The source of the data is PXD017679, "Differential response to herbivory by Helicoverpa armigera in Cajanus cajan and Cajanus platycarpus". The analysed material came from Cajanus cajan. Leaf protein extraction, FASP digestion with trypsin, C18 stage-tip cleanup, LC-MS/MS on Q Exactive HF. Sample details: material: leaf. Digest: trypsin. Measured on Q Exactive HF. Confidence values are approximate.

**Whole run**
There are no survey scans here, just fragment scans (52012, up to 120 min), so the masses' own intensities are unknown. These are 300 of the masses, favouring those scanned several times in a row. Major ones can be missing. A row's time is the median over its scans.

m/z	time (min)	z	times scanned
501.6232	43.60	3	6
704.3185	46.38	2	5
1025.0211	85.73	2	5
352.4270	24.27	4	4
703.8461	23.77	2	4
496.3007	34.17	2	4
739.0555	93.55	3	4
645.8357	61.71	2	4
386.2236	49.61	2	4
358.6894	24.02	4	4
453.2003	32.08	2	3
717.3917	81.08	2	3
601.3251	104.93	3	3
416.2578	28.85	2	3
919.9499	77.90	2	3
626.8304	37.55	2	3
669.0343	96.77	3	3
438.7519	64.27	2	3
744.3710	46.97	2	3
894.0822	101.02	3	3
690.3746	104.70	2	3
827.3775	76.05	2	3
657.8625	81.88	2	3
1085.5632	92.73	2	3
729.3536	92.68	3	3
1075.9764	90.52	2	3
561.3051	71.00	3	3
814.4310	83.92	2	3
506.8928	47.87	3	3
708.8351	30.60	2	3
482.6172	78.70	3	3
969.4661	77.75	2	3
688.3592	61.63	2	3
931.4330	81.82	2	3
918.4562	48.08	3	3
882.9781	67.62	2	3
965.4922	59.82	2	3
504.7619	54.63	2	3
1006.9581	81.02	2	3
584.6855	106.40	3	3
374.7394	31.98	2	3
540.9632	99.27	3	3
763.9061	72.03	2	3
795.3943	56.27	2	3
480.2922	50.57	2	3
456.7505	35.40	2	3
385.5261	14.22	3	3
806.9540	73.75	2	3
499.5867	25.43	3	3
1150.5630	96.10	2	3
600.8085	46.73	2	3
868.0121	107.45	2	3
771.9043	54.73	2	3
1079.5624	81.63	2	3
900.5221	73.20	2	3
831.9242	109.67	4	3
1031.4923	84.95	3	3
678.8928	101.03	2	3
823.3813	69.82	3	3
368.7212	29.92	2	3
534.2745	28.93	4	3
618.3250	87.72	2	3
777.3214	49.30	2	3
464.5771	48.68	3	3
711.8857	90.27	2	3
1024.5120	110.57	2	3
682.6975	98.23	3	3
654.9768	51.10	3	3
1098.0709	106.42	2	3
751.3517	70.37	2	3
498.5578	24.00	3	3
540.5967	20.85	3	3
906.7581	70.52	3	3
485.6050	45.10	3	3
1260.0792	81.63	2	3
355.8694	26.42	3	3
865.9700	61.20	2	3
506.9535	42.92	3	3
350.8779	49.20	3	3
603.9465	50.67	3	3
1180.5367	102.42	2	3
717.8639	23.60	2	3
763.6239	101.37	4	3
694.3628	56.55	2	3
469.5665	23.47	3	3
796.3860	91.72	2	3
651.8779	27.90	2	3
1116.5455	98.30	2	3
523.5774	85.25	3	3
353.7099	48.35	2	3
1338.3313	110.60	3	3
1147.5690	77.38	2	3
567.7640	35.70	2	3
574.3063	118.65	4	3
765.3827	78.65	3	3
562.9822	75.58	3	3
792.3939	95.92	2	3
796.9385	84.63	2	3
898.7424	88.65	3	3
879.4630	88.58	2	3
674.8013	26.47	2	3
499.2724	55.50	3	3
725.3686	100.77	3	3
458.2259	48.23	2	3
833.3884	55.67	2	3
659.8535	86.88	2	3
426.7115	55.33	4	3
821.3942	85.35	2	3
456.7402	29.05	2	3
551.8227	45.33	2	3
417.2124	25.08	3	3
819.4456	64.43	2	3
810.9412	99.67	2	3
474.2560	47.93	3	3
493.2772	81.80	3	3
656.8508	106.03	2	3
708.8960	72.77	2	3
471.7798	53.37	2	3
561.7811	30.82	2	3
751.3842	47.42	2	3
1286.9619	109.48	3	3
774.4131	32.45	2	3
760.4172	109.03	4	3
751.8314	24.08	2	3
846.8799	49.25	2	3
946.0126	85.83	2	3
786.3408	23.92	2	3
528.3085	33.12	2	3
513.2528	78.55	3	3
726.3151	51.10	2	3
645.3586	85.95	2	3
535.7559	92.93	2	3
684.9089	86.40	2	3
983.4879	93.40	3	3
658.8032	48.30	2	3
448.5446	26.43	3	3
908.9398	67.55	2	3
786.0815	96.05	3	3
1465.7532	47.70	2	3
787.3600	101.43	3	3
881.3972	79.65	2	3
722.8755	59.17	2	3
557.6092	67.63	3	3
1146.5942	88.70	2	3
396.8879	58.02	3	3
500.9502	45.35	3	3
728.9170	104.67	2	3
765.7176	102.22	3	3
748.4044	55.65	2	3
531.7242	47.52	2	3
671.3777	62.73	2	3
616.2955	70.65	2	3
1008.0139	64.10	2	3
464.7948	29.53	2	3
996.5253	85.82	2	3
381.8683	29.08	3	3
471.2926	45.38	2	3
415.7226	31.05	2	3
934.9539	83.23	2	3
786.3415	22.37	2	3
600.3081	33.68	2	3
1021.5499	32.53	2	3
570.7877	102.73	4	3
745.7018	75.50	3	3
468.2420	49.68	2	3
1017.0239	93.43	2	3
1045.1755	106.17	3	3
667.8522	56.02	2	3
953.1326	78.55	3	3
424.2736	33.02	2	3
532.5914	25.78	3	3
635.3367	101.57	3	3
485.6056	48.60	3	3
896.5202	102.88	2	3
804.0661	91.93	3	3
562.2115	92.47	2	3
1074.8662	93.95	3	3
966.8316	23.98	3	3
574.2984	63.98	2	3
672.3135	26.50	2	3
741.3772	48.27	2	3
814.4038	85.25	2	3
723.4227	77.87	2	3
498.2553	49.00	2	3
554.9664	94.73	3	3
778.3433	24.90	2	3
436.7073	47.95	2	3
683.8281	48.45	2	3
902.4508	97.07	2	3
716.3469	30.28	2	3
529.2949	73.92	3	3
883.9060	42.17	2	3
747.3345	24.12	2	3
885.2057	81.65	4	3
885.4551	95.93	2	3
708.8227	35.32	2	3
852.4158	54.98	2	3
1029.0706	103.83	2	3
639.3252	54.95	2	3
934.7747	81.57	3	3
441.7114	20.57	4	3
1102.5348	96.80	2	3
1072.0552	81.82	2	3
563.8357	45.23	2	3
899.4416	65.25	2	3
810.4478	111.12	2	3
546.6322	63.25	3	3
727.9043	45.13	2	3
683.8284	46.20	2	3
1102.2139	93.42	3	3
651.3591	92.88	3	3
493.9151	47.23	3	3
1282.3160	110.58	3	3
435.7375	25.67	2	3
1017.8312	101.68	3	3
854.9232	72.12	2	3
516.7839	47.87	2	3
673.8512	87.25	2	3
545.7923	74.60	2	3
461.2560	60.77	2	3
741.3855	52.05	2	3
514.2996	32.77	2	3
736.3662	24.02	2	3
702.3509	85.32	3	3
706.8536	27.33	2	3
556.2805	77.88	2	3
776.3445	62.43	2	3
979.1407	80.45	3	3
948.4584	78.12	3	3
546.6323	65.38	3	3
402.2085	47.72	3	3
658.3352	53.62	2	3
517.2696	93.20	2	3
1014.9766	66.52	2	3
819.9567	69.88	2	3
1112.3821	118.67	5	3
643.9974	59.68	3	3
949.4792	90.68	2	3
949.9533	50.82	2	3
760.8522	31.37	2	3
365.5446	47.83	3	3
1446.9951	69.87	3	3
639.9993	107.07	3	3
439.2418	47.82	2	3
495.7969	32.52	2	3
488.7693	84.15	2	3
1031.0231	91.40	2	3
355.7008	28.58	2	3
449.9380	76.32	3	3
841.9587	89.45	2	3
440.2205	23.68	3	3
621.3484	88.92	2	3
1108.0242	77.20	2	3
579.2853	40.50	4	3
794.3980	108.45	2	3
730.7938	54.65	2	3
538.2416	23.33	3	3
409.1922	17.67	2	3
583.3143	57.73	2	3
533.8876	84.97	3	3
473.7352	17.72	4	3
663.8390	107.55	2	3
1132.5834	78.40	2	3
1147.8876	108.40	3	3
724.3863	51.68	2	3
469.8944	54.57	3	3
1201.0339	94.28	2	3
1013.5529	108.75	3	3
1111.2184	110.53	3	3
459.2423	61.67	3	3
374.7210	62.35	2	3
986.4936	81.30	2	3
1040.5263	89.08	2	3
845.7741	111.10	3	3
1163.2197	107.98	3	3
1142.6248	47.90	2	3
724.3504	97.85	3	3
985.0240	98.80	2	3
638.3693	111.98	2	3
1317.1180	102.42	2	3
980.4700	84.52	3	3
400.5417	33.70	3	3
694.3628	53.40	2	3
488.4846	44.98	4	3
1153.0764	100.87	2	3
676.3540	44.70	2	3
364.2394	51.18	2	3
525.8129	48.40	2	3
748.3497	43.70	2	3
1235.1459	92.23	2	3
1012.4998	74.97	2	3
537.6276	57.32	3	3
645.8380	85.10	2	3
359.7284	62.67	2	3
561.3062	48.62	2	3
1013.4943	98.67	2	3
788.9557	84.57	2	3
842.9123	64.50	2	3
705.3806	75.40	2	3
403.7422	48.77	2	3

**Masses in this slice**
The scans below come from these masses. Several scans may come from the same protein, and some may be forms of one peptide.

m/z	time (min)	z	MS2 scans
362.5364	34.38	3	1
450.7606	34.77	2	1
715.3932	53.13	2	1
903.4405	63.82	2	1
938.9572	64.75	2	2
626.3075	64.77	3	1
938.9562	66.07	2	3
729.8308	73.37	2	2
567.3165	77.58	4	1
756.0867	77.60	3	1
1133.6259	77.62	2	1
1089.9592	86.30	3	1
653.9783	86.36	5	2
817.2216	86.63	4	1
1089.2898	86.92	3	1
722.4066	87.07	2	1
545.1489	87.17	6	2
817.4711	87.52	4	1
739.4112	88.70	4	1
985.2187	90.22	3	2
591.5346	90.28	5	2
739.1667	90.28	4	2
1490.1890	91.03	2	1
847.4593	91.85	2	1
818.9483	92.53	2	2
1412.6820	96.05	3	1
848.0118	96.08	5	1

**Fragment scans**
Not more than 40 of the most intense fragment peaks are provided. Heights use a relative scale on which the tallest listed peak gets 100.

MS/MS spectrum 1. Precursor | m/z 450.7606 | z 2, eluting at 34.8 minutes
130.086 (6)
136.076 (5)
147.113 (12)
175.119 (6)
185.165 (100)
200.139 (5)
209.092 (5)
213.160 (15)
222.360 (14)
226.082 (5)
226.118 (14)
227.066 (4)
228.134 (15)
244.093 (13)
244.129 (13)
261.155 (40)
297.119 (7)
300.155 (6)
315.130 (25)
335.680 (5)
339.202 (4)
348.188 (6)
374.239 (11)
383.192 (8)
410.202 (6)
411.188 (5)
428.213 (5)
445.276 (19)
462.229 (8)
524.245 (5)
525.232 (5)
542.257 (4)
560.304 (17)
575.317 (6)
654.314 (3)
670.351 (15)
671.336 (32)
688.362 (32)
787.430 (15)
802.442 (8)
Assigned peaks:
- a2, 185.17
- y2, 261.16
- y6-NH3, 671.34
- y6, 688.36
- internal QDA, 315.13
- y4, 445.28
- y5, 560.30
- y7, 787.43
- internal VQ, 228.13
- b2, 213.16
- y6-H2O, 670.35
- internal QD, 244.09
- y2-NH3, 244.13
- y1, 147.11
- y3, 374.24
- internal DAI, 300.16
- y1-NH3, 130.09
- internal QDAI, 428.21
- internal VQ-CO, 200.14
- y6-H2O++, 335.68
Candidate peptides:
1) LVQDAINK (99%)
Protein: Protein kinase domain-containing protein (KK1_013815, A0A151SUF3)

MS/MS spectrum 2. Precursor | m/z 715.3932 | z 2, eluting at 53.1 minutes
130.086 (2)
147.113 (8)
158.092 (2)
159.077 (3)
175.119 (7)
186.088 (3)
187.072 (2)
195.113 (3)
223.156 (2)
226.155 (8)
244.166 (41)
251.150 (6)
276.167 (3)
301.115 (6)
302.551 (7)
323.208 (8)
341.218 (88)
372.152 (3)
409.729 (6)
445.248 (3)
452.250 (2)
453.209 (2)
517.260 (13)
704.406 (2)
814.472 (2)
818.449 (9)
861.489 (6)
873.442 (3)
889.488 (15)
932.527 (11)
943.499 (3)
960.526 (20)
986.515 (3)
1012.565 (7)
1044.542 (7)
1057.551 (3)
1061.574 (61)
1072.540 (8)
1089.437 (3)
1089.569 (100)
Assigned peaks:
- b11, 1089.57
- y3, 341.22
- a11, 1061.57
- y2, 244.17
- b10, 960.53
- b9, 889.49
- a10, 932.53
- b8, 818.45
- y3-H2O, 323.21
- y1, 147.11
- y2-H2O, 226.16
- b11-NH3, 1072.54
- b8++, 409.73
- a9, 861.49
- y9, 873.44
- b10-NH3, 943.50
- internal PP, 195.11
- internal GGA, 186.09
- b9++, 445.25
- y4-H2O, 452.25
- b6, 704.41
- y1-NH3, 130.09
Candidate peptides:
1) RLTSVFGGAAEPPK (99%)
Protein: Phosphoribulokinase (KK1_000611, A0A151SI13)

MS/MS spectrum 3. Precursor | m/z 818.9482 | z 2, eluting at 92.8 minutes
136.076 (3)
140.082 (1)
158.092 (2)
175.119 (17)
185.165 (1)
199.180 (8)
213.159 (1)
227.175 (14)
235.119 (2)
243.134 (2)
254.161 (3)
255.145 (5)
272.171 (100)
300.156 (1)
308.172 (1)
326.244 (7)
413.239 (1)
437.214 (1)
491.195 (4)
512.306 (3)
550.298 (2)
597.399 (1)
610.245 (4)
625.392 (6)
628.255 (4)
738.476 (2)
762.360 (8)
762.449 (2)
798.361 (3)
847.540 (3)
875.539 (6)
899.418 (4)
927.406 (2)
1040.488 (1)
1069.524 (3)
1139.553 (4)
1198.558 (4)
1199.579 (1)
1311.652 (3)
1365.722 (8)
Assigned peaks:
- y2, 272.17
- y1, 175.12
- b2, 227.18
- a2, 199.18
- b12, 1365.72
- y6, 762.36
- b3, 326.24
- b8, 875.54
- b6, 625.39
- y2-NH3, 255.15
- internal PMFD, 491.20
- y10, 1198.56
- y7, 899.42
- a8, 847.54
- y11, 1311.65
- y9, 1069.52
- y2-H2O, 254.16
- internal IE, 243.13
- y1-NH3, 158.09
- b7, 738.48
- internal HP, 235.12
- internal LV, 213.16
- internal LV-CO, 185.17
- internal GLH, 308.17
- internal IEG, 300.16
- internal IEGL, 413.24
- internal EGLH, 437.21
- a6, 597.40
Candidate peptides:
1) ILVIEGLHPMFDPR (99%)
Protein: Phosphoribulokinase (KK1_000611, A0A151SI13)

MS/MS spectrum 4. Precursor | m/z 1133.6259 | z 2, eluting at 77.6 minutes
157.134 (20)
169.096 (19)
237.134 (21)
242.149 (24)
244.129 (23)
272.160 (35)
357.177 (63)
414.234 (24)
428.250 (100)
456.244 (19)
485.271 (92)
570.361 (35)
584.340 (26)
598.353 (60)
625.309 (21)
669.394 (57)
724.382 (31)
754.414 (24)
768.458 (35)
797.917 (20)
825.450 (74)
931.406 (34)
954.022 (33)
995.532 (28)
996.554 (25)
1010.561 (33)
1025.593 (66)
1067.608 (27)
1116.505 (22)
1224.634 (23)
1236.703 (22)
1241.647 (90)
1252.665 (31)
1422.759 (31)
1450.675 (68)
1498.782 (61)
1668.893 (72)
Assigned peaks:
- b4, 428.25
- b5, 485.27
- y11, 1241.65
- b15++, 825.45
- y15, 1668.89
- b10, 1025.59
- internal DGIA, 357.18
- y13, 1498.78
- b6, 598.35
- b7, 669.39
- a6, 570.36
- internal TGL, 272.16
- b8, 768.46
- b18++, 954.02
- b19++, 1010.56
- internal GIA, 242.15
- internal LKDG, 414.23
- y7, 754.41
- y11-NH3, 1224.63
- internal KD, 244.13
- internal PIYNH, 625.31
- internal HV, 237.13
- a2, 157.13
Candidate peptides:
1) ALKDGIAVEKPIYNHVTGLLD (99%)
Protein: Phosphoribulokinase (KK1_000611, A0A151SI13)

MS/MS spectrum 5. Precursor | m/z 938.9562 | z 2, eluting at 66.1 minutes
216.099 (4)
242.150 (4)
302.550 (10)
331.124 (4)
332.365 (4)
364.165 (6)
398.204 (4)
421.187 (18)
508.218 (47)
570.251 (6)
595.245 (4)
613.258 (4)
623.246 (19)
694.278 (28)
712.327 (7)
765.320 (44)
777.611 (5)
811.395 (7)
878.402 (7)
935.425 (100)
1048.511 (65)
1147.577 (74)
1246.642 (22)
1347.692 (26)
Assigned peaks:
- y10, 935.43
- y12, 1147.58
- y11, 1048.51
- y5, 508.22
- y8, 765.32
- y7, 694.28
- y14, 1347.69
- y13, 1246.64
- y6, 623.25
- y4, 421.19
- b9-H2O, 811.40
- b8-H2O, 712.33
- y9, 878.40
- y3, 364.17
- internal GLA, 242.15
- internal DSQ, 331.12
- b7-H2O, 613.26
- internal SQ, 216.10
Candidate peptides:
1) AAGDSQTVVIGLAADSGC[Carbamidomethyl]GK (99%)
Protein: Phosphoribulokinase (KK1_000611, A0A151SI13)

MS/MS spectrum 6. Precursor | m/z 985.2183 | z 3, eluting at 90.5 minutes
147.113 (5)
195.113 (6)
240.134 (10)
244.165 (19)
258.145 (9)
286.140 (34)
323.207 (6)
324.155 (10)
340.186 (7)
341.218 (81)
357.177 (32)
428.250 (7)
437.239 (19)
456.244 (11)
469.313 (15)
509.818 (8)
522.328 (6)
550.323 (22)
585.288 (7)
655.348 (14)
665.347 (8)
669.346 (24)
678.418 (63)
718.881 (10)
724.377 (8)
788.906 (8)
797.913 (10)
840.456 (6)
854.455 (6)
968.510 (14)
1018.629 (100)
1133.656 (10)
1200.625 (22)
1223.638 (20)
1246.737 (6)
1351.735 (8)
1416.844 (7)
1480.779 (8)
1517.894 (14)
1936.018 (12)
Assigned peaks:
- y9, 1018.63
- y3, 341.22
- internal PPELIK, 678.42
- b3, 286.14
- b4, 357.18
- b12++, 669.35
- b11, 1200.63
- internal PPELI, 550.32
- y2, 244.17
- internal PPEL, 437.24
- y4, 469.31
- y14, 1517.89
- b18++, 968.51
- b18, 1936.02
- b5, 456.24
- b13++, 718.88
- y10, 1133.66
- internal PPE, 324.16
- b15++, 797.91
- a3, 258.15
- y9++, 509.82
- internal PIYNHV, 724.38
- b15-H2O++, 788.91
- a5, 428.25
- internal PEL, 340.19
- y13, 1416.84
- b6, 585.29
- b16++, 854.46
- y11, 1246.74
- y3-H2O, 323.21
- internal PP, 195.11
- y1, 147.11
Candidate peptides:
1) DGIAVEKPIYNHVTGLLDPPELIKPPK (99%)
Protein: Phosphoribulokinase (KK1_000611, A0A151SI13)

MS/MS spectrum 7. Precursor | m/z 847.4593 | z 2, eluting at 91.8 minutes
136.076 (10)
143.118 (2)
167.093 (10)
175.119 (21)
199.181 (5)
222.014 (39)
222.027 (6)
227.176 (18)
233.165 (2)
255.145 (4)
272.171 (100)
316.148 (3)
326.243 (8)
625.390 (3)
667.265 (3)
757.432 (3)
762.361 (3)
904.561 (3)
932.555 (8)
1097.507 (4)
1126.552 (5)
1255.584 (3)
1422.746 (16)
Compared with scan 3, the neutral mass is about 57.02 Da heavier. The peaks in common include scan 3's b2, b3, b6, y1, y2 and y6. Moved by the same mass: scan 3's b8 to 932.56, b12 to 1422.75, y9 to 1126.55, y10 to 1255.58.
Assigned peaks:
- y2, 272.17
- y1, 175.12
- b2, 227.18
- b12, 1422.75
- b8, 932.56
- b3, 326.24
- y9, 1126.55
- a2, 199.18
- y2-NH3, 255.15
- y10, 1255.58
- y6, 762.36
- a8, 904.56
- b6, 625.39
Candidate peptides:
1) ILVIEGLH[Carbamidomethyl]PMFDPR (70%)
Protein: Phosphoribulokinase (KK1_000611, A0A151SI13), if the peptide is right

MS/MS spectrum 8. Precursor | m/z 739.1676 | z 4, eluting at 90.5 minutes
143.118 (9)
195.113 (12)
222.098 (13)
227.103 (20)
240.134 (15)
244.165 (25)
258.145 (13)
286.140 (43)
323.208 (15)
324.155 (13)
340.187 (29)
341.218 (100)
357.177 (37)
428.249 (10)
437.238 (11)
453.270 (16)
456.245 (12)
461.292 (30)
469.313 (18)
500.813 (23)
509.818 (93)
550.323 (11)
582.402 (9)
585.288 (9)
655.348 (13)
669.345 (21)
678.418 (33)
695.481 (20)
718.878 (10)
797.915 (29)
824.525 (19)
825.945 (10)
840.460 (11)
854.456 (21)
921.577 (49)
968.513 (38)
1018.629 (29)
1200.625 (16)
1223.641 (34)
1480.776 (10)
Same neutral mass as scan 6, in a different charge state and at about the same time. Shared peaks include scan 6's b15++, b16++, b18++, y2, y3, y4, y9 and y9++.
Assigned peaks:
- y3, 341.22
- y9++, 509.82
- y8, 921.58
- b3, 286.14
- b18++, 968.51
- b4, 357.18
- internal PPELIK, 678.42
- y8++, 461.29
- internal PEL, 340.19
- b15++, 797.92
- y9, 1018.63
- y2, 244.17
- y9-H2O++, 500.81
- b16++, 854.46
- b12++, 669.35
- y6, 695.48
- internal PE, 227.10
- y7, 824.53
- y4, 469.31
- b11, 1200.63
- internal PELI, 453.27
- y3-H2O, 323.21
- a3, 258.15
- internal PPE, 324.16
- internal PP, 195.11
- b5, 456.25
- internal PPEL, 437.24
- internal PPELI, 550.32
- a5, 428.25
- b13++, 718.88
- b6, 585.29
- y5, 582.40
Candidate peptides:
1) DGIAVEKPIYNHVTGLLDPPELIKPPK (99%)
Protein: Phosphoribulokinase (KK1_000611, A0A151SI13)

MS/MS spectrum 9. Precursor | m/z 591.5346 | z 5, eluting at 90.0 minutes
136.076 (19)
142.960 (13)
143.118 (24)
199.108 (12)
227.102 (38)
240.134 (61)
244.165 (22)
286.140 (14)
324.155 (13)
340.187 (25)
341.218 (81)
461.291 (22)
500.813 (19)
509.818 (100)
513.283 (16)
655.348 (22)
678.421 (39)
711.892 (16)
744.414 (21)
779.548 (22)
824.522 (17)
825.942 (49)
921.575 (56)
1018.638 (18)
Same neutral mass as scan 6, at another charge and at about the same time. Recurring here: that scan's b3, y2, y3, y9 and y9++.
Assigned peaks:
- y9++, 509.82
- y3, 341.22
- y8, 921.58
- internal PPELIK, 678.42
- internal PE, 227.10
- internal PEL, 340.19
- y8++, 461.29
- y2, 244.17
- y9-H2O++, 500.81
- imm. Y, 136.08
- y9, 1018.64
- y7, 824.52
- b3, 286.14
- internal PPE, 324.16
- internal PE-CO, 199.11
Candidate peptides:
1) DGIAVEKPIYNHVTGLLDPPELIKPPK (60%)
Protein: Phosphoribulokinase (KK1_000611, A0A151SI13), if the peptide is right

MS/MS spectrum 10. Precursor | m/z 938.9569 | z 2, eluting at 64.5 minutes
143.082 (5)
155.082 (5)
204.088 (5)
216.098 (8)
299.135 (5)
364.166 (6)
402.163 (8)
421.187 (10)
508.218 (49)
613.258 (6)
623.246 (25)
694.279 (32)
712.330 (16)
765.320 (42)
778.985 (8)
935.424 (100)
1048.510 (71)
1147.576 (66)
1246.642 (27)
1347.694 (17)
Same precursor as scan 5, but 2 min earlier. Recurring here: scan 5's y6, y7, y8, y10, y11, y12, y13 and y14.
Assigned peaks:
- y10, 935.42
- y11, 1048.51
- y12, 1147.58
- y5, 508.22
- y8, 765.32
- y7, 694.28
- y13, 1246.64
- y6, 623.25
- y14, 1347.69
- b8-H2O, 712.33
- y4, 421.19
- b5, 402.16
- internal SQ, 216.10
- b7-H2O, 613.26
- y3, 364.17
- b2, 143.08
Candidate peptides:
1) AAGDSQTVVIGLAADSGC[Carbamidomethyl]GK (99%)
Protein: Phosphoribulokinase (KK1_000611, A0A151SI13)

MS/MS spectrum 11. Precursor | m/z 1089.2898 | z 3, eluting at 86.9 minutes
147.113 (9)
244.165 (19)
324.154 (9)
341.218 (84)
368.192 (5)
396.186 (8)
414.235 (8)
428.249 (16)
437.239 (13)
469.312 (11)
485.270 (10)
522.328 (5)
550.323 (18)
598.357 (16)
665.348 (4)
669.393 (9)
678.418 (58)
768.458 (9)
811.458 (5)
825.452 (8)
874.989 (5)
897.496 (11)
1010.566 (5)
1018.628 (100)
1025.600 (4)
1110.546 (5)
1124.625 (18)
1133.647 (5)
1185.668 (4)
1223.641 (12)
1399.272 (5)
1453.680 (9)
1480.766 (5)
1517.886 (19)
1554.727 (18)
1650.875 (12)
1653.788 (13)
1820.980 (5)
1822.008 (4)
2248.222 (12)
Relative to scan 8, the neutral mass is about 312.21 Da heavier. Shared peaks include that scan's y2, y3, y4 and y9. Shifted by that mass, divided by the ion's charge: that scan's b3 to 598.36 (b6 here), b4 to 669.39 (b7 here), b5 to 768.46 (b8 here), b6 to 897.50 (b9 here), b12++ to 825.45 (b15++ here).
Assigned peaks:
- y9, 1018.63
- y3, 341.22
- internal PPELIK, 678.42
- y2, 244.17
- y14, 1517.89
- internal PPELI, 550.32
- b21++, 1124.63
- b4, 428.25
- b6, 598.36
- internal PPEL, 437.24
- b21, 2248.22
- b9, 897.50
- y4, 469.31
- b5, 485.27
- y1, 147.11
- b8, 768.46
- internal PPE, 324.15
- b7, 669.39
- b15++, 825.45
- internal LKDG, 414.24
- b26++, 1399.27
- y10, 1133.65
- b19++, 1010.57
- b16++, 874.99
- b10, 1025.60
Candidate peptides:
1) ALKDGIAVEKPIYNHVTGLLDPPELIKPPK (99%)
Protein: Phosphoribulokinase (KK1_000611, A0A151SI13)
Probable co-eluting peptide: QGNLLVTDLDSTNGTFINEK (2+), giving y10 1110.55, y13 1453.68, y14 1554.73, y15 1653.79

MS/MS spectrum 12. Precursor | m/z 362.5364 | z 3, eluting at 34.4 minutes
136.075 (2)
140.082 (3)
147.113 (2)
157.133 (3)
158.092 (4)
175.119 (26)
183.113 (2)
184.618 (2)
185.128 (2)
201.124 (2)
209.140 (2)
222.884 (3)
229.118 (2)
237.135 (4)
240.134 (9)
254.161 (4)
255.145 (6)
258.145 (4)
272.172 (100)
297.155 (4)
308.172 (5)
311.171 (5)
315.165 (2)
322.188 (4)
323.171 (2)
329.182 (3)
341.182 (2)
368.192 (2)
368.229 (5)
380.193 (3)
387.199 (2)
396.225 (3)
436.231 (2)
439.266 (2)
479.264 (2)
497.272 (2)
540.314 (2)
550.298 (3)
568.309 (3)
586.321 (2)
Assigned peaks:
- y2, 272.17
- y1, 175.12
- b2-H2O, 240.13
- y2-NH3, 255.15
- b2, 258.15
- y1-NH3, 158.09
- y2-H2O, 254.16
- b3-H2O, 297.16
- b4-H2O, 396.23
- b6-H2O, 568.31
- internal AL-CO, 157.13
- internal GVTA, 329.18
- b6, 586.32
- internal LD, 229.12
- internal AL, 185.13
- y3, 387.20
- b5-H2O, 497.27
- internal VT-H2O, 183.11
- b3, 315.17
- internal VT, 201.12
Candidate peptides:
1) EKGVTALDPR (99%)
Protein: Phosphoribulokinase (KK1_000611, A0A151SI13)

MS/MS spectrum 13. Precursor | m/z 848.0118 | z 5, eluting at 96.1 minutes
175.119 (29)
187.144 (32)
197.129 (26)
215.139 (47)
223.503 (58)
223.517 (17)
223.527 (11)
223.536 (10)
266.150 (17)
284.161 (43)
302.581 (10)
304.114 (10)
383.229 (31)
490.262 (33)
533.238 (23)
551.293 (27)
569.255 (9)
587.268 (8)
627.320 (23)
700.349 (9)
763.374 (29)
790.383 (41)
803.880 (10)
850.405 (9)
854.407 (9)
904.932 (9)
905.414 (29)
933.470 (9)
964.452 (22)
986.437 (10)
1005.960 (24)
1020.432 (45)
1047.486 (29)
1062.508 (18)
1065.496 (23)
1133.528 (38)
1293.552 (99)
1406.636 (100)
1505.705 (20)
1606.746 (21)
Assigned peaks:
- y11, 1406.64
- y10, 1293.55
- b2, 215.14
- y8, 1020.43
- b3-H2O, 284.16
- y6, 790.38
- y9, 1133.53
- y4, 490.26
- a2, 187.14
- b4-H2O, 383.23
- y1, 175.12
- y7, 905.41
- internal PPKGGN, 551.29
- b2-H2O, 197.13
- y17++, 1005.96
- y5, 627.32
- y13, 1606.75
- y12, 1505.71
- y18++, 1062.51
- y13++, 803.88
- internal SDT, 304.11
- y15++, 904.93
- b10, 933.47
- y14++, 854.41
Candidate peptides:
1) LTSVFGGAAEPPKGGNPDSNTLISDTTTVIC[Carbamidomethyl]LDDYHSLDR via the M+2 peak (85%)
Protein: Phosphoribulokinase (KK1_000611, A0A151SI13)

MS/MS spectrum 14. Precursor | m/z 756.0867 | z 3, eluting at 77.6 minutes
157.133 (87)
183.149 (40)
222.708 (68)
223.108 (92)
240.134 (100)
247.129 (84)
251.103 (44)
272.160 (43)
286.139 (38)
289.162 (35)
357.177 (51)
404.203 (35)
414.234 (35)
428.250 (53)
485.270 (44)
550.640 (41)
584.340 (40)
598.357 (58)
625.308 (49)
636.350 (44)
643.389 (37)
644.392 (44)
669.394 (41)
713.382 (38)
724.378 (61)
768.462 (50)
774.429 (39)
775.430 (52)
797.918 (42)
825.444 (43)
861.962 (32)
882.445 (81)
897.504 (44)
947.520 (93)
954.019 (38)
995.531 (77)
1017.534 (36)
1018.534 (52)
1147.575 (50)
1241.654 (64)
Same neutral mass as scan 4, at another charge and at about the same time. Recurring here: that scan's b4, b5, b6, b7, b8, b15++, b18++ and y11.
Assigned peaks:
- a2, 157.13
- y2, 247.13
- y11, 1241.65
- internal PIYNHV, 724.38
- b6, 598.36
- b4, 428.25
- internal DGIA, 357.18
- b8, 768.46
- internal PIYNH, 625.31
- b9, 897.50
- b5, 485.27
- b15++, 825.44
- internal TGL, 272.16
- b7, 669.39
- internal DGI, 286.14
- b18++, 954.02
- internal LKDG, 414.23
Candidate peptides:
1) ALKDGIAVEKPIYNHVTGLLD (99%)
Protein: Phosphoribulokinase (KK1_000611, A0A151SI13)

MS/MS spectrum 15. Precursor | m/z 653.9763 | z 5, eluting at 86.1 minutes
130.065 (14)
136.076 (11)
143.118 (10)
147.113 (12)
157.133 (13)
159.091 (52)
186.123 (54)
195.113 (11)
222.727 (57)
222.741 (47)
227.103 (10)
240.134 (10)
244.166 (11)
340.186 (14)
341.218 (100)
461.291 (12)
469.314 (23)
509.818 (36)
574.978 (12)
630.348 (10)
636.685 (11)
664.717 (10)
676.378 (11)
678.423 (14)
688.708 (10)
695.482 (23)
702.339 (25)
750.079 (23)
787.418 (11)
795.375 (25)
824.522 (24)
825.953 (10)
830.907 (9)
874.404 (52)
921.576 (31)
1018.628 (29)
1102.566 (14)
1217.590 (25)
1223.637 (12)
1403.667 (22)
Same neutral mass as scan 11, at another charge. Recurring here: that scan's y1, y2, y3, y4 and y9.
Assigned peaks:
- y3, 341.22
- y9++, 509.82
- y8, 921.58
- y9, 1018.63
- y7, 824.52
- b21+++, 750.08
- y6, 695.48
- y4, 469.31
- internal PEL, 340.19
- internal PPELIK, 678.42
- a2, 157.13
- y8++, 461.29
- y1, 147.11
- y2, 244.17
- imm. Y, 136.08
Candidate peptides:
1) ALKDGIAVEKPIYNHVTGLLDPPELIKPPK (90%)
Protein: Phosphoribulokinase (KK1_000611, A0A151SI13)

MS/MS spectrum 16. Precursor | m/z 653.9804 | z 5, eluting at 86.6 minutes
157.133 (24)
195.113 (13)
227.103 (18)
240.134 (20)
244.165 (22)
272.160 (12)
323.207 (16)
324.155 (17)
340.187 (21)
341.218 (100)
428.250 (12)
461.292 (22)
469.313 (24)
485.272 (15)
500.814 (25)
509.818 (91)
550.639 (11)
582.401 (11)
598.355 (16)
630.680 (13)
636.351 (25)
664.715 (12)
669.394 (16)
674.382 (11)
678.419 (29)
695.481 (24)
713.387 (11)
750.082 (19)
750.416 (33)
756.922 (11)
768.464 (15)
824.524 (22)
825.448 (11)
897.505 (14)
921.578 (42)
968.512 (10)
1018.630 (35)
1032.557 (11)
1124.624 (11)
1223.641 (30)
The same neutral mass as scan 11, at another charge and at about the same time. Recurring here: that scan's b8, b9, b15++, b21++, y2, y3, y4 and y9.
Assigned peaks:
- y3, 341.22
- y9++, 509.82
- y8, 921.58
- y9, 1018.63
- b21+++ isotope, 750.42
- internal PPELIK, 678.42
- b18+++, 636.35
- y9-H2O++, 500.81
- y4, 469.31
- y6, 695.48
- a2, 157.13
- y7, 824.52
- y2, 244.17
- y8++, 461.29
- internal PEL, 340.19
- b21+++, 750.08
- internal PE, 227.10
- internal PPE, 324.16
- y3-H2O, 323.21
- b6, 598.36
- b7, 669.39
- b5, 485.27
- b8, 768.46
- b9, 897.51
- internal PP, 195.11
- internal TGL, 272.16
- b4, 428.25
- y5, 582.40
- b15+++, 550.64
- b14++, 756.92
- b21++, 1124.62
- b15++, 825.45
Candidate peptides:
1) ALKDGIAVEKPIYNHVTGLLDPPELIKPPK (90%)
Protein: Phosphoribulokinase (KK1_000611, A0A151SI13)

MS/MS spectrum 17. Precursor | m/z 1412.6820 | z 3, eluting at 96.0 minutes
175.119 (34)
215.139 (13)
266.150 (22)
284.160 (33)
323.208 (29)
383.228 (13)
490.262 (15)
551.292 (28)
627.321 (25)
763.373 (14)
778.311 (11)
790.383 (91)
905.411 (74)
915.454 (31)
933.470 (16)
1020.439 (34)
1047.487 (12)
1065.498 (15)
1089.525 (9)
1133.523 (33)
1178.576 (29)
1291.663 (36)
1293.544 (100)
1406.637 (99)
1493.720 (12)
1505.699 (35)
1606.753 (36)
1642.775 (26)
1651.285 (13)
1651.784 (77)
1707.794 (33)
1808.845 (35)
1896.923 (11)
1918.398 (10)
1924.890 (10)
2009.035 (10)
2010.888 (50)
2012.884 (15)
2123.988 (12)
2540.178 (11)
Assigned peaks:
- y10, 1293.54
- y11, 1406.64
- y6, 790.38
- y30++ isotope, 1651.78
- y7, 905.41
- y13, 1606.75
- y12, 1505.70
- y15, 1808.85
- y8, 1020.44
- y1, 175.12
- b3-H2O, 284.16
- y14, 1707.79
- y9, 1133.52
- b10-H2O, 915.45
- internal PPK, 323.21
- internal PPKGGN, 551.29
- y30-NH3++, 1642.78
- y5, 627.32
- b10, 933.47
- y4, 490.26
- y30++, 1651.29
- b4-H2O, 383.23
- b2, 215.14
- y18, 2123.99
- b20, 1896.92
Candidate peptides:
1) LTSVFGGAAEPPKGGNPDSNTLISDTTTVIC[Carbamidomethyl]LDDYHSLDR via the M+2 peak (85%)
Protein: Phosphoribulokinase (KK1_000611, A0A151SI13)

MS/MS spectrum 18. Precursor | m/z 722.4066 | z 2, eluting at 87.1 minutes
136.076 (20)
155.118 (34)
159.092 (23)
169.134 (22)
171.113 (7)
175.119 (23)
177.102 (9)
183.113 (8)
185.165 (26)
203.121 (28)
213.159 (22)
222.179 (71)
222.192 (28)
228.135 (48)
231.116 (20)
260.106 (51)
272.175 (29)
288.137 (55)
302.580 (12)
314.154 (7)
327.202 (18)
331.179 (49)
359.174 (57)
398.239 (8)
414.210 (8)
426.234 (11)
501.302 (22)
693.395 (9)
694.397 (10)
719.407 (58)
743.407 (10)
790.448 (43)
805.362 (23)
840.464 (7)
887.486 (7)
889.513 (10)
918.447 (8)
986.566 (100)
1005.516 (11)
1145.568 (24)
Assigned peaks:
- y9, 986.57
- y6, 719.41
- b4, 359.17
- b3, 288.14
- internal MGA, 260.11
- a4, 331.18
- internal GAV, 228.14
- y7, 790.45
- a2, 203.12
- b2, 231.12
- internal PTNL, 426.23
- y8, 889.51
Candidate peptides:
1) VMGAVPVAPTNLFK (99%)
Protein: AB hydrolase-1 domain-containing protein (KK1_002117, A0A151SMB4)
Probable co-eluting peptide: WINLLIQNDC[Carbamidomethyl]R (2+), giving y1 175.12, b3 414.21, y6 805.36, y7 918.45, y9 1145.57

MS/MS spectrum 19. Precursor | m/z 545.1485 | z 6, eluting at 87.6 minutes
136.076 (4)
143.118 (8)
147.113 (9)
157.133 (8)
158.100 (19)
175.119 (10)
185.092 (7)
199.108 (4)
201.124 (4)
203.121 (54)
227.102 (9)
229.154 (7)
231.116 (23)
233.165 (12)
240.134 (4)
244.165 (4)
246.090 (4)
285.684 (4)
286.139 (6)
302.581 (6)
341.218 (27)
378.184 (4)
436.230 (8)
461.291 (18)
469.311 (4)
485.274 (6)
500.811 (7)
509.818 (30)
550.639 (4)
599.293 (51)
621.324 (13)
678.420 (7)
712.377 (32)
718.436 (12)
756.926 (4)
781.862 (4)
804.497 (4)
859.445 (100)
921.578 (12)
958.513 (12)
The same neutral mass as scan 11, in a different charge state. Shared peaks include that scan's b5, y1, y2, y3 and y4.
Assigned peaks:
- y9++, 509.82
- y3, 341.22
- y8++, 461.29
- y8, 921.58
- y1, 147.11
- a2, 157.13
- y9-H2O++, 500.81
- internal PPELIK, 678.42
- b5, 485.27
- internal DGI, 286.14
- y2, 244.17
- b15+++, 550.64
- b14++, 756.93
- imm. Y, 136.08
- y4, 469.31
Candidate peptides:
1) ALKDGIAVEKPIYNHVTGLLDPPELIKPPK (90%)
Protein: Phosphoribulokinase (KK1_000611, A0A151SI13)

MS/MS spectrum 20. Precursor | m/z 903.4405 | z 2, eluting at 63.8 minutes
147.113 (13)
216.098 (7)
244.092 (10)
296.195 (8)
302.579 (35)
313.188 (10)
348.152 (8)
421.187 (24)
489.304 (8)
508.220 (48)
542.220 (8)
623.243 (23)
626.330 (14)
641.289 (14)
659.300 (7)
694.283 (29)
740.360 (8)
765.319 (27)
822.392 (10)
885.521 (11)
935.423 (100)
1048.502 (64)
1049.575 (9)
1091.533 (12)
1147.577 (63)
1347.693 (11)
Compared with scan 5, this peptide measures about 71.03 Da lighter. Recurring here: scan 5's y5, y6, y7, y8, y10, y11, y12 and y14.
Assigned peaks:
- y10, 935.42
- y11, 1048.50
- y12, 1147.58
- y5, 508.22
- y7, 694.28
- y8, 765.32
- y4, 421.19
- y6, 623.24
- b7-H2O, 641.29
- y1, 147.11
- y14, 1347.69
- internal GLAA, 313.19
- b3, 244.09
- b8-H2O, 740.36
- b6-H2O, 542.22
- a3, 216.10
- b7, 659.30
Candidate peptides:
1) AGDSQTVVIGLAADSGC[Carbamidomethyl]GK (99%)
Protein: Phosphoribulokinase (KK1_000611, A0A151SI13)

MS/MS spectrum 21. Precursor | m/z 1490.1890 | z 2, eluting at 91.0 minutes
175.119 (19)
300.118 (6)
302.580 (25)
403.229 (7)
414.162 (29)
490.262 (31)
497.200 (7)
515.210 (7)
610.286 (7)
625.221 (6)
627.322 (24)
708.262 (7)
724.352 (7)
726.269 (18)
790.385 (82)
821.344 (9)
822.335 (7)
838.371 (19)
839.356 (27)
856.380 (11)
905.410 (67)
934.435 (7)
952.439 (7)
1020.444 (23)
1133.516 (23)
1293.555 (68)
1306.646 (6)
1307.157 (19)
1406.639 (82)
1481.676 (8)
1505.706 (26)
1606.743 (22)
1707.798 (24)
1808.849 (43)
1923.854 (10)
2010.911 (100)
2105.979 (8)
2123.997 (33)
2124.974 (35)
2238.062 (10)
Assigned peaks:
- y17, 2010.91
- y11, 1406.64
- y6, 790.39
- y10, 1293.56
- y7, 905.41
- y15, 1808.85
- y18, 2124.00
- y4, 490.26
- internal NPDS, 414.16
- b9-NH3, 839.36
- y12, 1505.71
- y5, 627.32
- y14, 1707.80
- y9, 1133.52
- y8, 1020.44
- y13, 1606.74
- b9-H2O, 838.37
- y1, 175.12
- b8-NH3, 726.27
- b9, 856.38
- p-NH3++, 1481.68
- y18-H2O, 2105.98
- internal PDSNT, 515.21
- b10-NH3, 952.44
- y3, 403.23
- b7-NH3, 625.22
- internal PDS, 300.12
Candidate peptides:
1) GGNPDSNTLISDTTTVIC[Carbamidomethyl]LDDYHSLDR (99%)
Protein: Phosphoribulokinase (KK1_000611, A0A151SI13)

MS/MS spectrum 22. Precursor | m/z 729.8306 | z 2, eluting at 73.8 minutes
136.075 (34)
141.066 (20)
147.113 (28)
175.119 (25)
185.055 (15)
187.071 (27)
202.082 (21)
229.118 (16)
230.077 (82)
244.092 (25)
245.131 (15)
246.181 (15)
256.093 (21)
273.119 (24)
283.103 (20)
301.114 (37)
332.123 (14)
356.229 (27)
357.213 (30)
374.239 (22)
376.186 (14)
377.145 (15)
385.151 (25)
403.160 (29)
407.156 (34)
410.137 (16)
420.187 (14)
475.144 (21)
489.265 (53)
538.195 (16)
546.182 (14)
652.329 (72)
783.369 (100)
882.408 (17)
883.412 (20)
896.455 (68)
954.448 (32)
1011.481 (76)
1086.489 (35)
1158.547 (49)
Assigned peaks:
- y6, 783.37
- internal ND, 230.08
- y8, 1011.48
- y5, 652.33
- y7, 896.46
- y4, 489.27
- y9, 1158.55
- b3, 301.11
- imm. Y, 136.08
- internal YDQ, 407.16
- y3-NH3, 357.21
- y1, 147.11
- y3-H2O, 356.23
- internal DQ, 244.09
- a3, 273.12
- y3, 374.24
- internal ND-CO, 202.08
- b3-H2O, 283.10
- internal MYDQ, 538.20
- internal DL, 229.12
- internal MYD, 410.14
- y2, 246.18
- internal NDF, 377.15
- internal LM, 245.13
- b5-NH3, 546.18
- internal FDL, 376.19
Candidate peptides:
1) ANDFDLMYDQVK (98%)
Protein: Phosphoribulokinase (KK1_000611, A0A151SI13)

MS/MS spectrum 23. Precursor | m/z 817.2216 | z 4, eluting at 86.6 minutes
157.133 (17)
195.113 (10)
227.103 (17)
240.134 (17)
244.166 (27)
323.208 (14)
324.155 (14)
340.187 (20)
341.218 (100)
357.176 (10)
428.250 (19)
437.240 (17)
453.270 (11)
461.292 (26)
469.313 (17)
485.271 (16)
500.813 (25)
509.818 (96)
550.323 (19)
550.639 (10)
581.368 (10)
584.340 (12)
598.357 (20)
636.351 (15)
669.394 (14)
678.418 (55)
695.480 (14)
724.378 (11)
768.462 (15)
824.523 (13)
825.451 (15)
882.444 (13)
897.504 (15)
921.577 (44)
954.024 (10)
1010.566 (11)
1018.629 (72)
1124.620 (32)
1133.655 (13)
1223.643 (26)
The same neutral mass as scan 16, at another charge and at about the same time. The peaks in common include scan 16's y3, y4, y6, y7, y8, y8++, y9 and y9++.
Assigned peaks:
- y3, 341.22
- y9++, 509.82
- y9, 1018.63
- internal PPELIK, 678.42
- y8, 921.58
- b21++, 1124.62
- y2, 244.17
- y8++, 461.29
- y9-H2O++, 500.81
- b6, 598.36
- internal PEL, 340.19
- internal PPELI, 550.32
- b4, 428.25
- a2, 157.13
- y4, 469.31
- internal PE, 227.10
- internal PPEL, 437.24
- b5, 485.27
- b15++, 825.45
- b18+++, 636.35
- b8, 768.46
- b9, 897.50
- internal PPE, 324.16
- y3-H2O, 323.21
- b7, 669.39
- y6, 695.48
- y10, 1133.66
- y7, 824.52
- internal PELI, 453.27
- b19++, 1010.57
- internal PIYNHV, 724.38
- b15+++, 550.64
- internal PP, 195.11
- internal DGIA, 357.18
- b18++, 954.02
- internal PELIK, 581.37
Candidate peptides:
1) ALKDGIAVEKPIYNHVTGLLDPPELIKPPK (99%)
Protein: Phosphoribulokinase (KK1_000611, A0A151SI13)

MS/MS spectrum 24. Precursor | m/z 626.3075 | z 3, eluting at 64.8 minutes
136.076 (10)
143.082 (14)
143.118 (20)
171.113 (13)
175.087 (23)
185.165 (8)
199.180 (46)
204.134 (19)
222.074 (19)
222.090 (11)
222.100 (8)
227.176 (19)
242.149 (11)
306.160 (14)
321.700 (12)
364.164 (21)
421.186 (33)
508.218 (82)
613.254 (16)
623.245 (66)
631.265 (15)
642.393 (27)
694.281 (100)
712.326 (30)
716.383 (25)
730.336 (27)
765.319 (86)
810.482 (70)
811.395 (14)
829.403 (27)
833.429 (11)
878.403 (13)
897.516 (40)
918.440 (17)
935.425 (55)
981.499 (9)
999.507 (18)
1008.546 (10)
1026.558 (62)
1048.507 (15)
The same neutral mass as scan 10, at another charge and at about the same time. Recurring here: scan 10's y3, y4, y5, y6, y7, y8, y10 and y11.
Assigned peaks:
- y7, 694.28
- y8, 765.32
- y5, 508.22
- y6, 623.25
- y10, 935.43
- y4, 421.19
- b8-H2O, 712.33
- b9, 829.40
- b8, 730.34
- y3, 364.16
- internal IG-CO, 143.12
- y2, 204.13
- b11, 999.51
- b7-H2O, 613.25
- y11, 1048.51
- b7, 631.27
- b2, 143.08
- b9-H2O, 811.40
- internal IG, 171.11
- y9, 878.40
- internal GLA, 242.15
- b11-H2O, 981.50
Candidate peptides:
1) AAGDSQTVVIGLAADSGC[Carbamidomethyl]GK (99%)
Protein: Phosphoribulokinase (KK1_000611, A0A151SI13)

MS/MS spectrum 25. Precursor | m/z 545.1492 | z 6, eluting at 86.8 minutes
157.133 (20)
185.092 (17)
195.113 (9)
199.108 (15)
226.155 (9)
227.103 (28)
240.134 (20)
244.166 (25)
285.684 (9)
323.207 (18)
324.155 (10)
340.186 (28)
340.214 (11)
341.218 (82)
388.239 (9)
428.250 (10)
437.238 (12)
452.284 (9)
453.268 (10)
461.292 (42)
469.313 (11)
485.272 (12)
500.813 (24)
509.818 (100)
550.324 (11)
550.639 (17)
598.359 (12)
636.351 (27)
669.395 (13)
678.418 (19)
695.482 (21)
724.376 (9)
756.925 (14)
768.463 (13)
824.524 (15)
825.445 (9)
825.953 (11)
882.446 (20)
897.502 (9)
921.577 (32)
The same neutral mass as scan 11, at another charge and at about the same time. Recurring here: that scan's b5, b6, b7, b8, b9, y2, y3 and y4.
Assigned peaks:
- y9++, 509.82
- y3, 341.22
- y8++, 461.29
- y8, 921.58
- internal PE, 227.10
- internal PEL, 340.19
- b18+++, 636.35
- y2, 244.17
- y9-H2O++, 500.81
- y6, 695.48
- a2, 157.13
- internal PPELIK, 678.42
- y3-H2O, 323.21
- b15+++, 550.64
- y7, 824.52
- internal PE-CO, 199.11
- b14++, 756.93
- b7, 669.40
- b8, 768.46
- b5, 485.27
- b6, 598.36
- internal PPEL, 437.24
- internal PPELI, 550.32
- y4, 469.31
- y9+++, 340.21
- internal PELI, 453.27
- b4, 428.25
- internal PPE, 324.16
- internal PP, 195.11
- y4-NH3, 452.28
- internal PIYNHV, 724.38
- y2-H2O, 226.16
- b9, 897.50
Candidate peptides:
1) ALKDGIAVEKPIYNHVTGLLDPPELIKPPK (99%)
Protein: Phosphoribulokinase (KK1_000611, A0A151SI13)

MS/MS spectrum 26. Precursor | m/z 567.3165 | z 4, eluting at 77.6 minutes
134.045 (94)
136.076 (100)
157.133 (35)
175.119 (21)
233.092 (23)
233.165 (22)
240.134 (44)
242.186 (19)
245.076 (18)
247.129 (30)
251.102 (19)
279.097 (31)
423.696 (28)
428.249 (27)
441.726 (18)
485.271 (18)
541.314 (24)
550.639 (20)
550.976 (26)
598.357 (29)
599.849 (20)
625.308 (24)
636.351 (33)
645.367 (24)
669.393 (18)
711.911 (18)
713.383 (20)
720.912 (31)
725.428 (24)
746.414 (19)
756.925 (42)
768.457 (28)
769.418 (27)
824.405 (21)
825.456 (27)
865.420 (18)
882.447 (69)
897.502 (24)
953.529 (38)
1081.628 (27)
Same neutral mass as scan 4, at another charge and at about the same time. Shared peaks include that scan's b4, b5, b6, b7, b8 and b15++.
Assigned peaks:
- imm. Y, 136.08
- y1, 134.05
- b14++, 756.93
- a2, 157.13
- b18+++, 636.35
- y2, 247.13
- b6, 598.36
- b8, 768.46
- b15++, 825.46
- b4, 428.25
- b15+++ isotope, 550.98
- internal PIYNH, 625.31
- b9, 897.50
- b15+++, 550.64
- internal LK, 242.19
- b7, 669.39
- b5, 485.27
Candidate peptides:
1) ALKDGIAVEKPIYNHVTGLLD (99%)
Protein: Phosphoribulokinase (KK1_000611, A0A151SI13)

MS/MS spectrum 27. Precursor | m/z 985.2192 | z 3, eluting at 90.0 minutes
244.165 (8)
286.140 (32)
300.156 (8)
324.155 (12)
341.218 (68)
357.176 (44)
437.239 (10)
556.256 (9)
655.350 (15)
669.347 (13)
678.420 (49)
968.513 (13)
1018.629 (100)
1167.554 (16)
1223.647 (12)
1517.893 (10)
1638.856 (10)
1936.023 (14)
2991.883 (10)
The same precursor as scan 6. Recurring here: scan 6's b4, b12++, b18, b18++, y2, y3, y9 and y14.
Assigned peaks:
- y9, 1018.63
- y3, 341.22
- internal PPELIK, 678.42
- b4, 357.18
- b3, 286.14
- b18, 1936.02
- b12++, 669.35
- b18++, 968.51
- internal PPE, 324.16
- y14, 1517.89
- internal PPEL, 437.24
- internal AVE, 300.16
- y2, 244.17
Candidate peptides:
1) DGIAVEKPIYNHVTGLLDPPELIKPPK (90%)
Protein: Phosphoribulokinase (KK1_000611, A0A151SI13)

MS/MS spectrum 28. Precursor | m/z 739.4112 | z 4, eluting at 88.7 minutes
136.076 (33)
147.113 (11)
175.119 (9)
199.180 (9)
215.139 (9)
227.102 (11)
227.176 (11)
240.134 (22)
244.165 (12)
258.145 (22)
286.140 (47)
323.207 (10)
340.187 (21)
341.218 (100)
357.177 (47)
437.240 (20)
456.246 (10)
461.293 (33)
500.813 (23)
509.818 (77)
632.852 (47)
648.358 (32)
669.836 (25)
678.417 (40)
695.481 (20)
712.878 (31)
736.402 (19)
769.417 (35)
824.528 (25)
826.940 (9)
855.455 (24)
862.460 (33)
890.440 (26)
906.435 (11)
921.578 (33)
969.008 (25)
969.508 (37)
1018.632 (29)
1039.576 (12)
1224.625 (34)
Against scan 8, this peptide measures about 0.97 Da heavier. Shared peaks include that scan's y2, y3, y6, y7, y8, y8++, y9 and y9++. Moved by the same mass, divided by the ion's charge: scan 8's b12++ to 669.84, b18++ to 969.01.
Assigned peaks:
- y3, 341.22
- y9++, 509.82
- b4, 357.18
- b3, 286.14
- internal PPELIK, 678.42
- b18++ isotope, 969.51
- y8, 921.58
- imm. Y, 136.08
- y8++, 461.29
- y9, 1018.63
- b12++, 669.84
- b18++, 969.01
- y7, 824.53
- y9-H2O++, 500.81
- a3, 258.15
- internal PEL, 340.19
- y6, 695.48
- internal PPEL, 437.24
- y2, 244.17
- internal LL, 227.18
- internal PE, 227.10
- y1, 147.11
- y3-H2O, 323.21
- b5, 456.25
- internal LL-CO, 199.18
Candidate peptides:
1) DGIAVEKPIYN[Deamidated]HVTGLLDPPELIKPPK (75%)
Protein: Phosphoribulokinase (KK1_000611, A0A151SI13), if the peptide is right

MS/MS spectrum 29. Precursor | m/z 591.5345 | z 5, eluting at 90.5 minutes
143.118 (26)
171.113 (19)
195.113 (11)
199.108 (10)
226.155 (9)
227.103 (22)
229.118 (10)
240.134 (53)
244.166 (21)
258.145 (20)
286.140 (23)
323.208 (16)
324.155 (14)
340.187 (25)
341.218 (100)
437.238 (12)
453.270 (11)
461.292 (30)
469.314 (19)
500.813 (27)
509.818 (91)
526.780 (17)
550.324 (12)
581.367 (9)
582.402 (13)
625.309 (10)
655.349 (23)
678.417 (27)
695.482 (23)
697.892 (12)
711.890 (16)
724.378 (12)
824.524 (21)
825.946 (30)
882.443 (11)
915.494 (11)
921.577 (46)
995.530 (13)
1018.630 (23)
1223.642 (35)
Same neutral mass as scan 27, at another charge. The peaks in common include scan 27's b3, y2, y3 and y9.
Assigned peaks:
- y3, 341.22
- y9++, 509.82
- y8, 921.58
- y8++, 461.29
- y9-H2O++, 500.81
- internal PPELIK, 678.42
- internal PEL, 340.19
- y6, 695.48
- b3, 286.14
- y9, 1018.63
- internal PE, 227.10
- y2, 244.17
- y7, 824.52
- a3, 258.15
- y3++, 171.11
- y4, 469.31
- y3-H2O, 323.21
- internal PPE, 324.16
- y5, 582.40
- internal PPELI, 550.32
- internal PIYNHV, 724.38
- internal PPEL, 437.24
- internal PELI, 453.27
- internal PP, 195.11
- internal PIYNH, 625.31
- internal PE-CO, 199.11
- internal VE, 229.12
- y2-H2O, 226.16
- internal PELIK, 581.37
Candidate peptides:
1) DGIAVEKPIYNHVTGLLDPPELIKPPK (90%)
Protein: Phosphoribulokinase (KK1_000611, A0A151SI13)

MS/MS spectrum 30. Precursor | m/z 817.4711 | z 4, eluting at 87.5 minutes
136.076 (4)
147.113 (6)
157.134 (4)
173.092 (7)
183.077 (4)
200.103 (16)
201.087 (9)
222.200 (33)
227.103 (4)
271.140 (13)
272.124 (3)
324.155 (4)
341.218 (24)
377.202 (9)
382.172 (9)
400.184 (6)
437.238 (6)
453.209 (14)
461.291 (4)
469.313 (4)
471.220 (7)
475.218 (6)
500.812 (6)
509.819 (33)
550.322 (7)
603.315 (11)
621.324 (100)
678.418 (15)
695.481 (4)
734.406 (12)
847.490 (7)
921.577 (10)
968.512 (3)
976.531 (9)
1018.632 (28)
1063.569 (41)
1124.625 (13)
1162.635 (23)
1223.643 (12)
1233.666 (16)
Assigned peaks:
- y9++, 509.82
- y9, 1018.63
- y3, 341.22
- internal PPELIK, 678.42
- b21++, 1124.63
- y8, 921.58
- internal PPELI, 550.32
- y1, 147.11
- internal PPEL, 437.24
- y9-H2O++, 500.81
- y8++, 461.29
- y6, 695.48
- imm. Y, 136.08
- a2, 157.13
- internal PPE, 324.16
- y4, 469.31
Candidate peptides:
1) ALKDGIAVEKPIYNHVTGLLDPPELIKPPK via the M+1 peak (60%)
Protein: Phosphoribulokinase (KK1_000611, A0A151SI13), if the peptide is right

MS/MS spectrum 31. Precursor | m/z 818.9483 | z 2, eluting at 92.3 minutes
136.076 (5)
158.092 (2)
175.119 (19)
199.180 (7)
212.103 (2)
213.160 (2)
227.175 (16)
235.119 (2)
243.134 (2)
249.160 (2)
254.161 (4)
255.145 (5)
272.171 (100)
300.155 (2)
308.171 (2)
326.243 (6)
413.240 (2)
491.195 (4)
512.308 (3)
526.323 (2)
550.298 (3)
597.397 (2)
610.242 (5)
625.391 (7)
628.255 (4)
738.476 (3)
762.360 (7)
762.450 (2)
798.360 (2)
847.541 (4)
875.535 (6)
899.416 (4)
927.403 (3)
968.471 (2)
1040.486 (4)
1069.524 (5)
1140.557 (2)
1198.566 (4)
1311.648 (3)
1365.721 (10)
The same precursor as scan 3. Shared peaks include that scan's b12, y1, y2, y6, y7, y9, y10 and y11.
Assigned peaks:
- y2, 272.17
- y1, 175.12
- b2, 227.18
- b12, 1365.72
- a2, 199.18
- y6, 762.36
- b6, 625.39
- b3, 326.24
- b8, 875.54
- y2-NH3, 255.15
- y9, 1069.52
- y10, 1198.57
- y7, 899.42
- internal PMFD, 491.20
- a8, 847.54
- y2-H2O, 254.16
- y11, 1311.65
- b7, 738.48
- a6, 597.40
- y1-NH3, 158.09
- internal HP, 235.12
- internal LV, 213.16
- internal IEG, 300.16
- internal IE, 243.13
- internal IEGL, 413.24
- internal GLH, 308.17
Candidate peptides:
1) ILVIEGLHPMFDPR (99%)
Protein: Phosphoribulokinase (KK1_000611, A0A151SI13)

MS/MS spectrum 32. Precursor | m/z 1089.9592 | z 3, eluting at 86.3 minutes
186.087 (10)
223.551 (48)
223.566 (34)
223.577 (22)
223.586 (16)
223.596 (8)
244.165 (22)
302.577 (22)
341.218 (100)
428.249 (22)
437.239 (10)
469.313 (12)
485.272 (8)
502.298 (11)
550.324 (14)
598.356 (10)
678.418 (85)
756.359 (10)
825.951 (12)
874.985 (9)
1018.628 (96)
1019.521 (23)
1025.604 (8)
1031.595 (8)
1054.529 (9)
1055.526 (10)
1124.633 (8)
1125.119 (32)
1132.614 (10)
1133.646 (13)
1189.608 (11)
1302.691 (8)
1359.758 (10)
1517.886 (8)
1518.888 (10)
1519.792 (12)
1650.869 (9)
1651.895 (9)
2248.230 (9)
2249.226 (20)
Assigned peaks:
- y3, 341.22
- y9, 1018.63
- internal PPELIK, 678.42
- y2, 244.17
- b4, 428.25
- b21 isotope, 2249.23
- internal PPELI, 550.32
- y10, 1133.65
- y4, 469.31
- internal KPIY, 502.30
- b6, 598.36
- internal PPEL, 437.24
- y14 isotope, 1518.89
- b16++, 874.99
- b21, 2248.23
- b10, 1025.60
- b5, 485.27
- y14, 1517.89
Candidate peptides:
1) ALKDGIAVEKPIYNHVTGLLDPPELIKPPK via the M+2 peak (90%)
Protein: Phosphoribulokinase (KK1_000611, A0A151SI13)

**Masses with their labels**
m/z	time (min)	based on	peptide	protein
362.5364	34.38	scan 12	EKGVTALDPR	Phosphoribulokinase (A0A151SI13)
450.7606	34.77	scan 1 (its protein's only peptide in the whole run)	LVQDAINK	Protein kinase domain-containing protein (A0A151SUF3) (rests on one peptide)
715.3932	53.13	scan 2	RLTSVFGGAAEPPK	Phosphoribulokinase (A0A151SI13)
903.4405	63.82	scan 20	AGDSQTVVIGLAADSGC[Carbamidomethyl]GK	Phosphoribulokinase (A0A151SI13)
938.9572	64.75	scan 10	AAGDSQTVVIGLAADSGC[Carbamidomethyl]GK	Phosphoribulokinase (A0A151SI13)
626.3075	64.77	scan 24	AAGDSQTVVIGLAADSGC[Carbamidomethyl]GK	Phosphoribulokinase (A0A151SI13)
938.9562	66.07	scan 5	AAGDSQTVVIGLAADSGC[Carbamidomethyl]GK	Phosphoribulokinase (A0A151SI13)
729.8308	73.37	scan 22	ANDFDLMYDQVK	Phosphoribulokinase (A0A151SI13)
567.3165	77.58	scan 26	ALKDGIAVEKPIYNHVTGLLD	Phosphoribulokinase (A0A151SI13)
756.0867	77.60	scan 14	ALKDGIAVEKPIYNHVTGLLD	Phosphoribulokinase (A0A151SI13)
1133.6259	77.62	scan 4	ALKDGIAVEKPIYNHVTGLLD	Phosphoribulokinase (A0A151SI13)
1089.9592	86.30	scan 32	ALKDGIAVEKPIYNHVTGLLDPPELIKPPK via the M+2 peak	Phosphoribulokinase (A0A151SI13)
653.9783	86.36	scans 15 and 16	ALKDGIAVEKPIYNHVTGLLDPPELIKPPK	Phosphoribulokinase (A0A151SI13)
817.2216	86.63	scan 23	ALKDGIAVEKPIYNHVTGLLDPPELIKPPK	Phosphoribulokinase (A0A151SI13)
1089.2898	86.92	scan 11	ALKDGIAVEKPIYNHVTGLLDPPELIKPPK	Phosphoribulokinase (A0A151SI13)
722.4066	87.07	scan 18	VMGAVPVAPTNLFK	AB hydrolase-1 domain-containing protein (A0A151SMB4)
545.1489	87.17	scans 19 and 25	ALKDGIAVEKPIYNHVTGLLDPPELIKPPK	Phosphoribulokinase (A0A151SI13)
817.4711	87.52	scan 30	ALKDGIAVEKPIYNHVTGLLDPPELIKPPK via the M+1 peak (uncertain)	Phosphoribulokinase (A0A151SI13), if the peptide is right
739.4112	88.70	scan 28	DGIAVEKPIYN[Deamidated]HVTGLLDPPELIKPPK (uncertain)	Phosphoribulokinase (A0A151SI13), if the peptide is right
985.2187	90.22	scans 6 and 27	DGIAVEKPIYNHVTGLLDPPELIKPPK	Phosphoribulokinase (A0A151SI13)
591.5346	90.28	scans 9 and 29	DGIAVEKPIYNHVTGLLDPPELIKPPK	Phosphoribulokinase (A0A151SI13)
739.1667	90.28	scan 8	DGIAVEKPIYNHVTGLLDPPELIKPPK	Phosphoribulokinase (A0A151SI13)
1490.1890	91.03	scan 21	GGNPDSNTLISDTTTVIC[Carbamidomethyl]LDDYHSLDR	Phosphoribulokinase (A0A151SI13)
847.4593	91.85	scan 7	ILVIEGLH[Carbamidomethyl]PMFDPR (uncertain)	Phosphoribulokinase (A0A151SI13), if the peptide is right
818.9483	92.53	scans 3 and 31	ILVIEGLHPMFDPR	Phosphoribulokinase (A0A151SI13)
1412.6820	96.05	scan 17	LTSVFGGAAEPPKGGNPDSNTLISDTTTVIC[Carbamidomethyl]LDDYHSLDR via the M+2 peak	Phosphoribulokinase (A0A151SI13)
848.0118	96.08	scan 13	LTSVFGGAAEPPKGGNPDSNTLISDTTTVIC[Carbamidomethyl]LDDYHSLDR via the M+2 peak	Phosphoribulokinase (A0A151SI13)

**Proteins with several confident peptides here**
- Scans 2, 3, 4, 5, 6, 8, 10, 11, 12, 13, 14, 15, 16, 17, 19, 20, 21, 22, 23, 24, 25, 26, 27, 29, 31 and 32: 11 peptides of Phosphoribulokinase (KK1_000611, A0A151SI13). These scans cover residues 59-78, 84-124 and 129-194 of its 411 residues. Scans 7, 9, 28 and 30 may belong here too.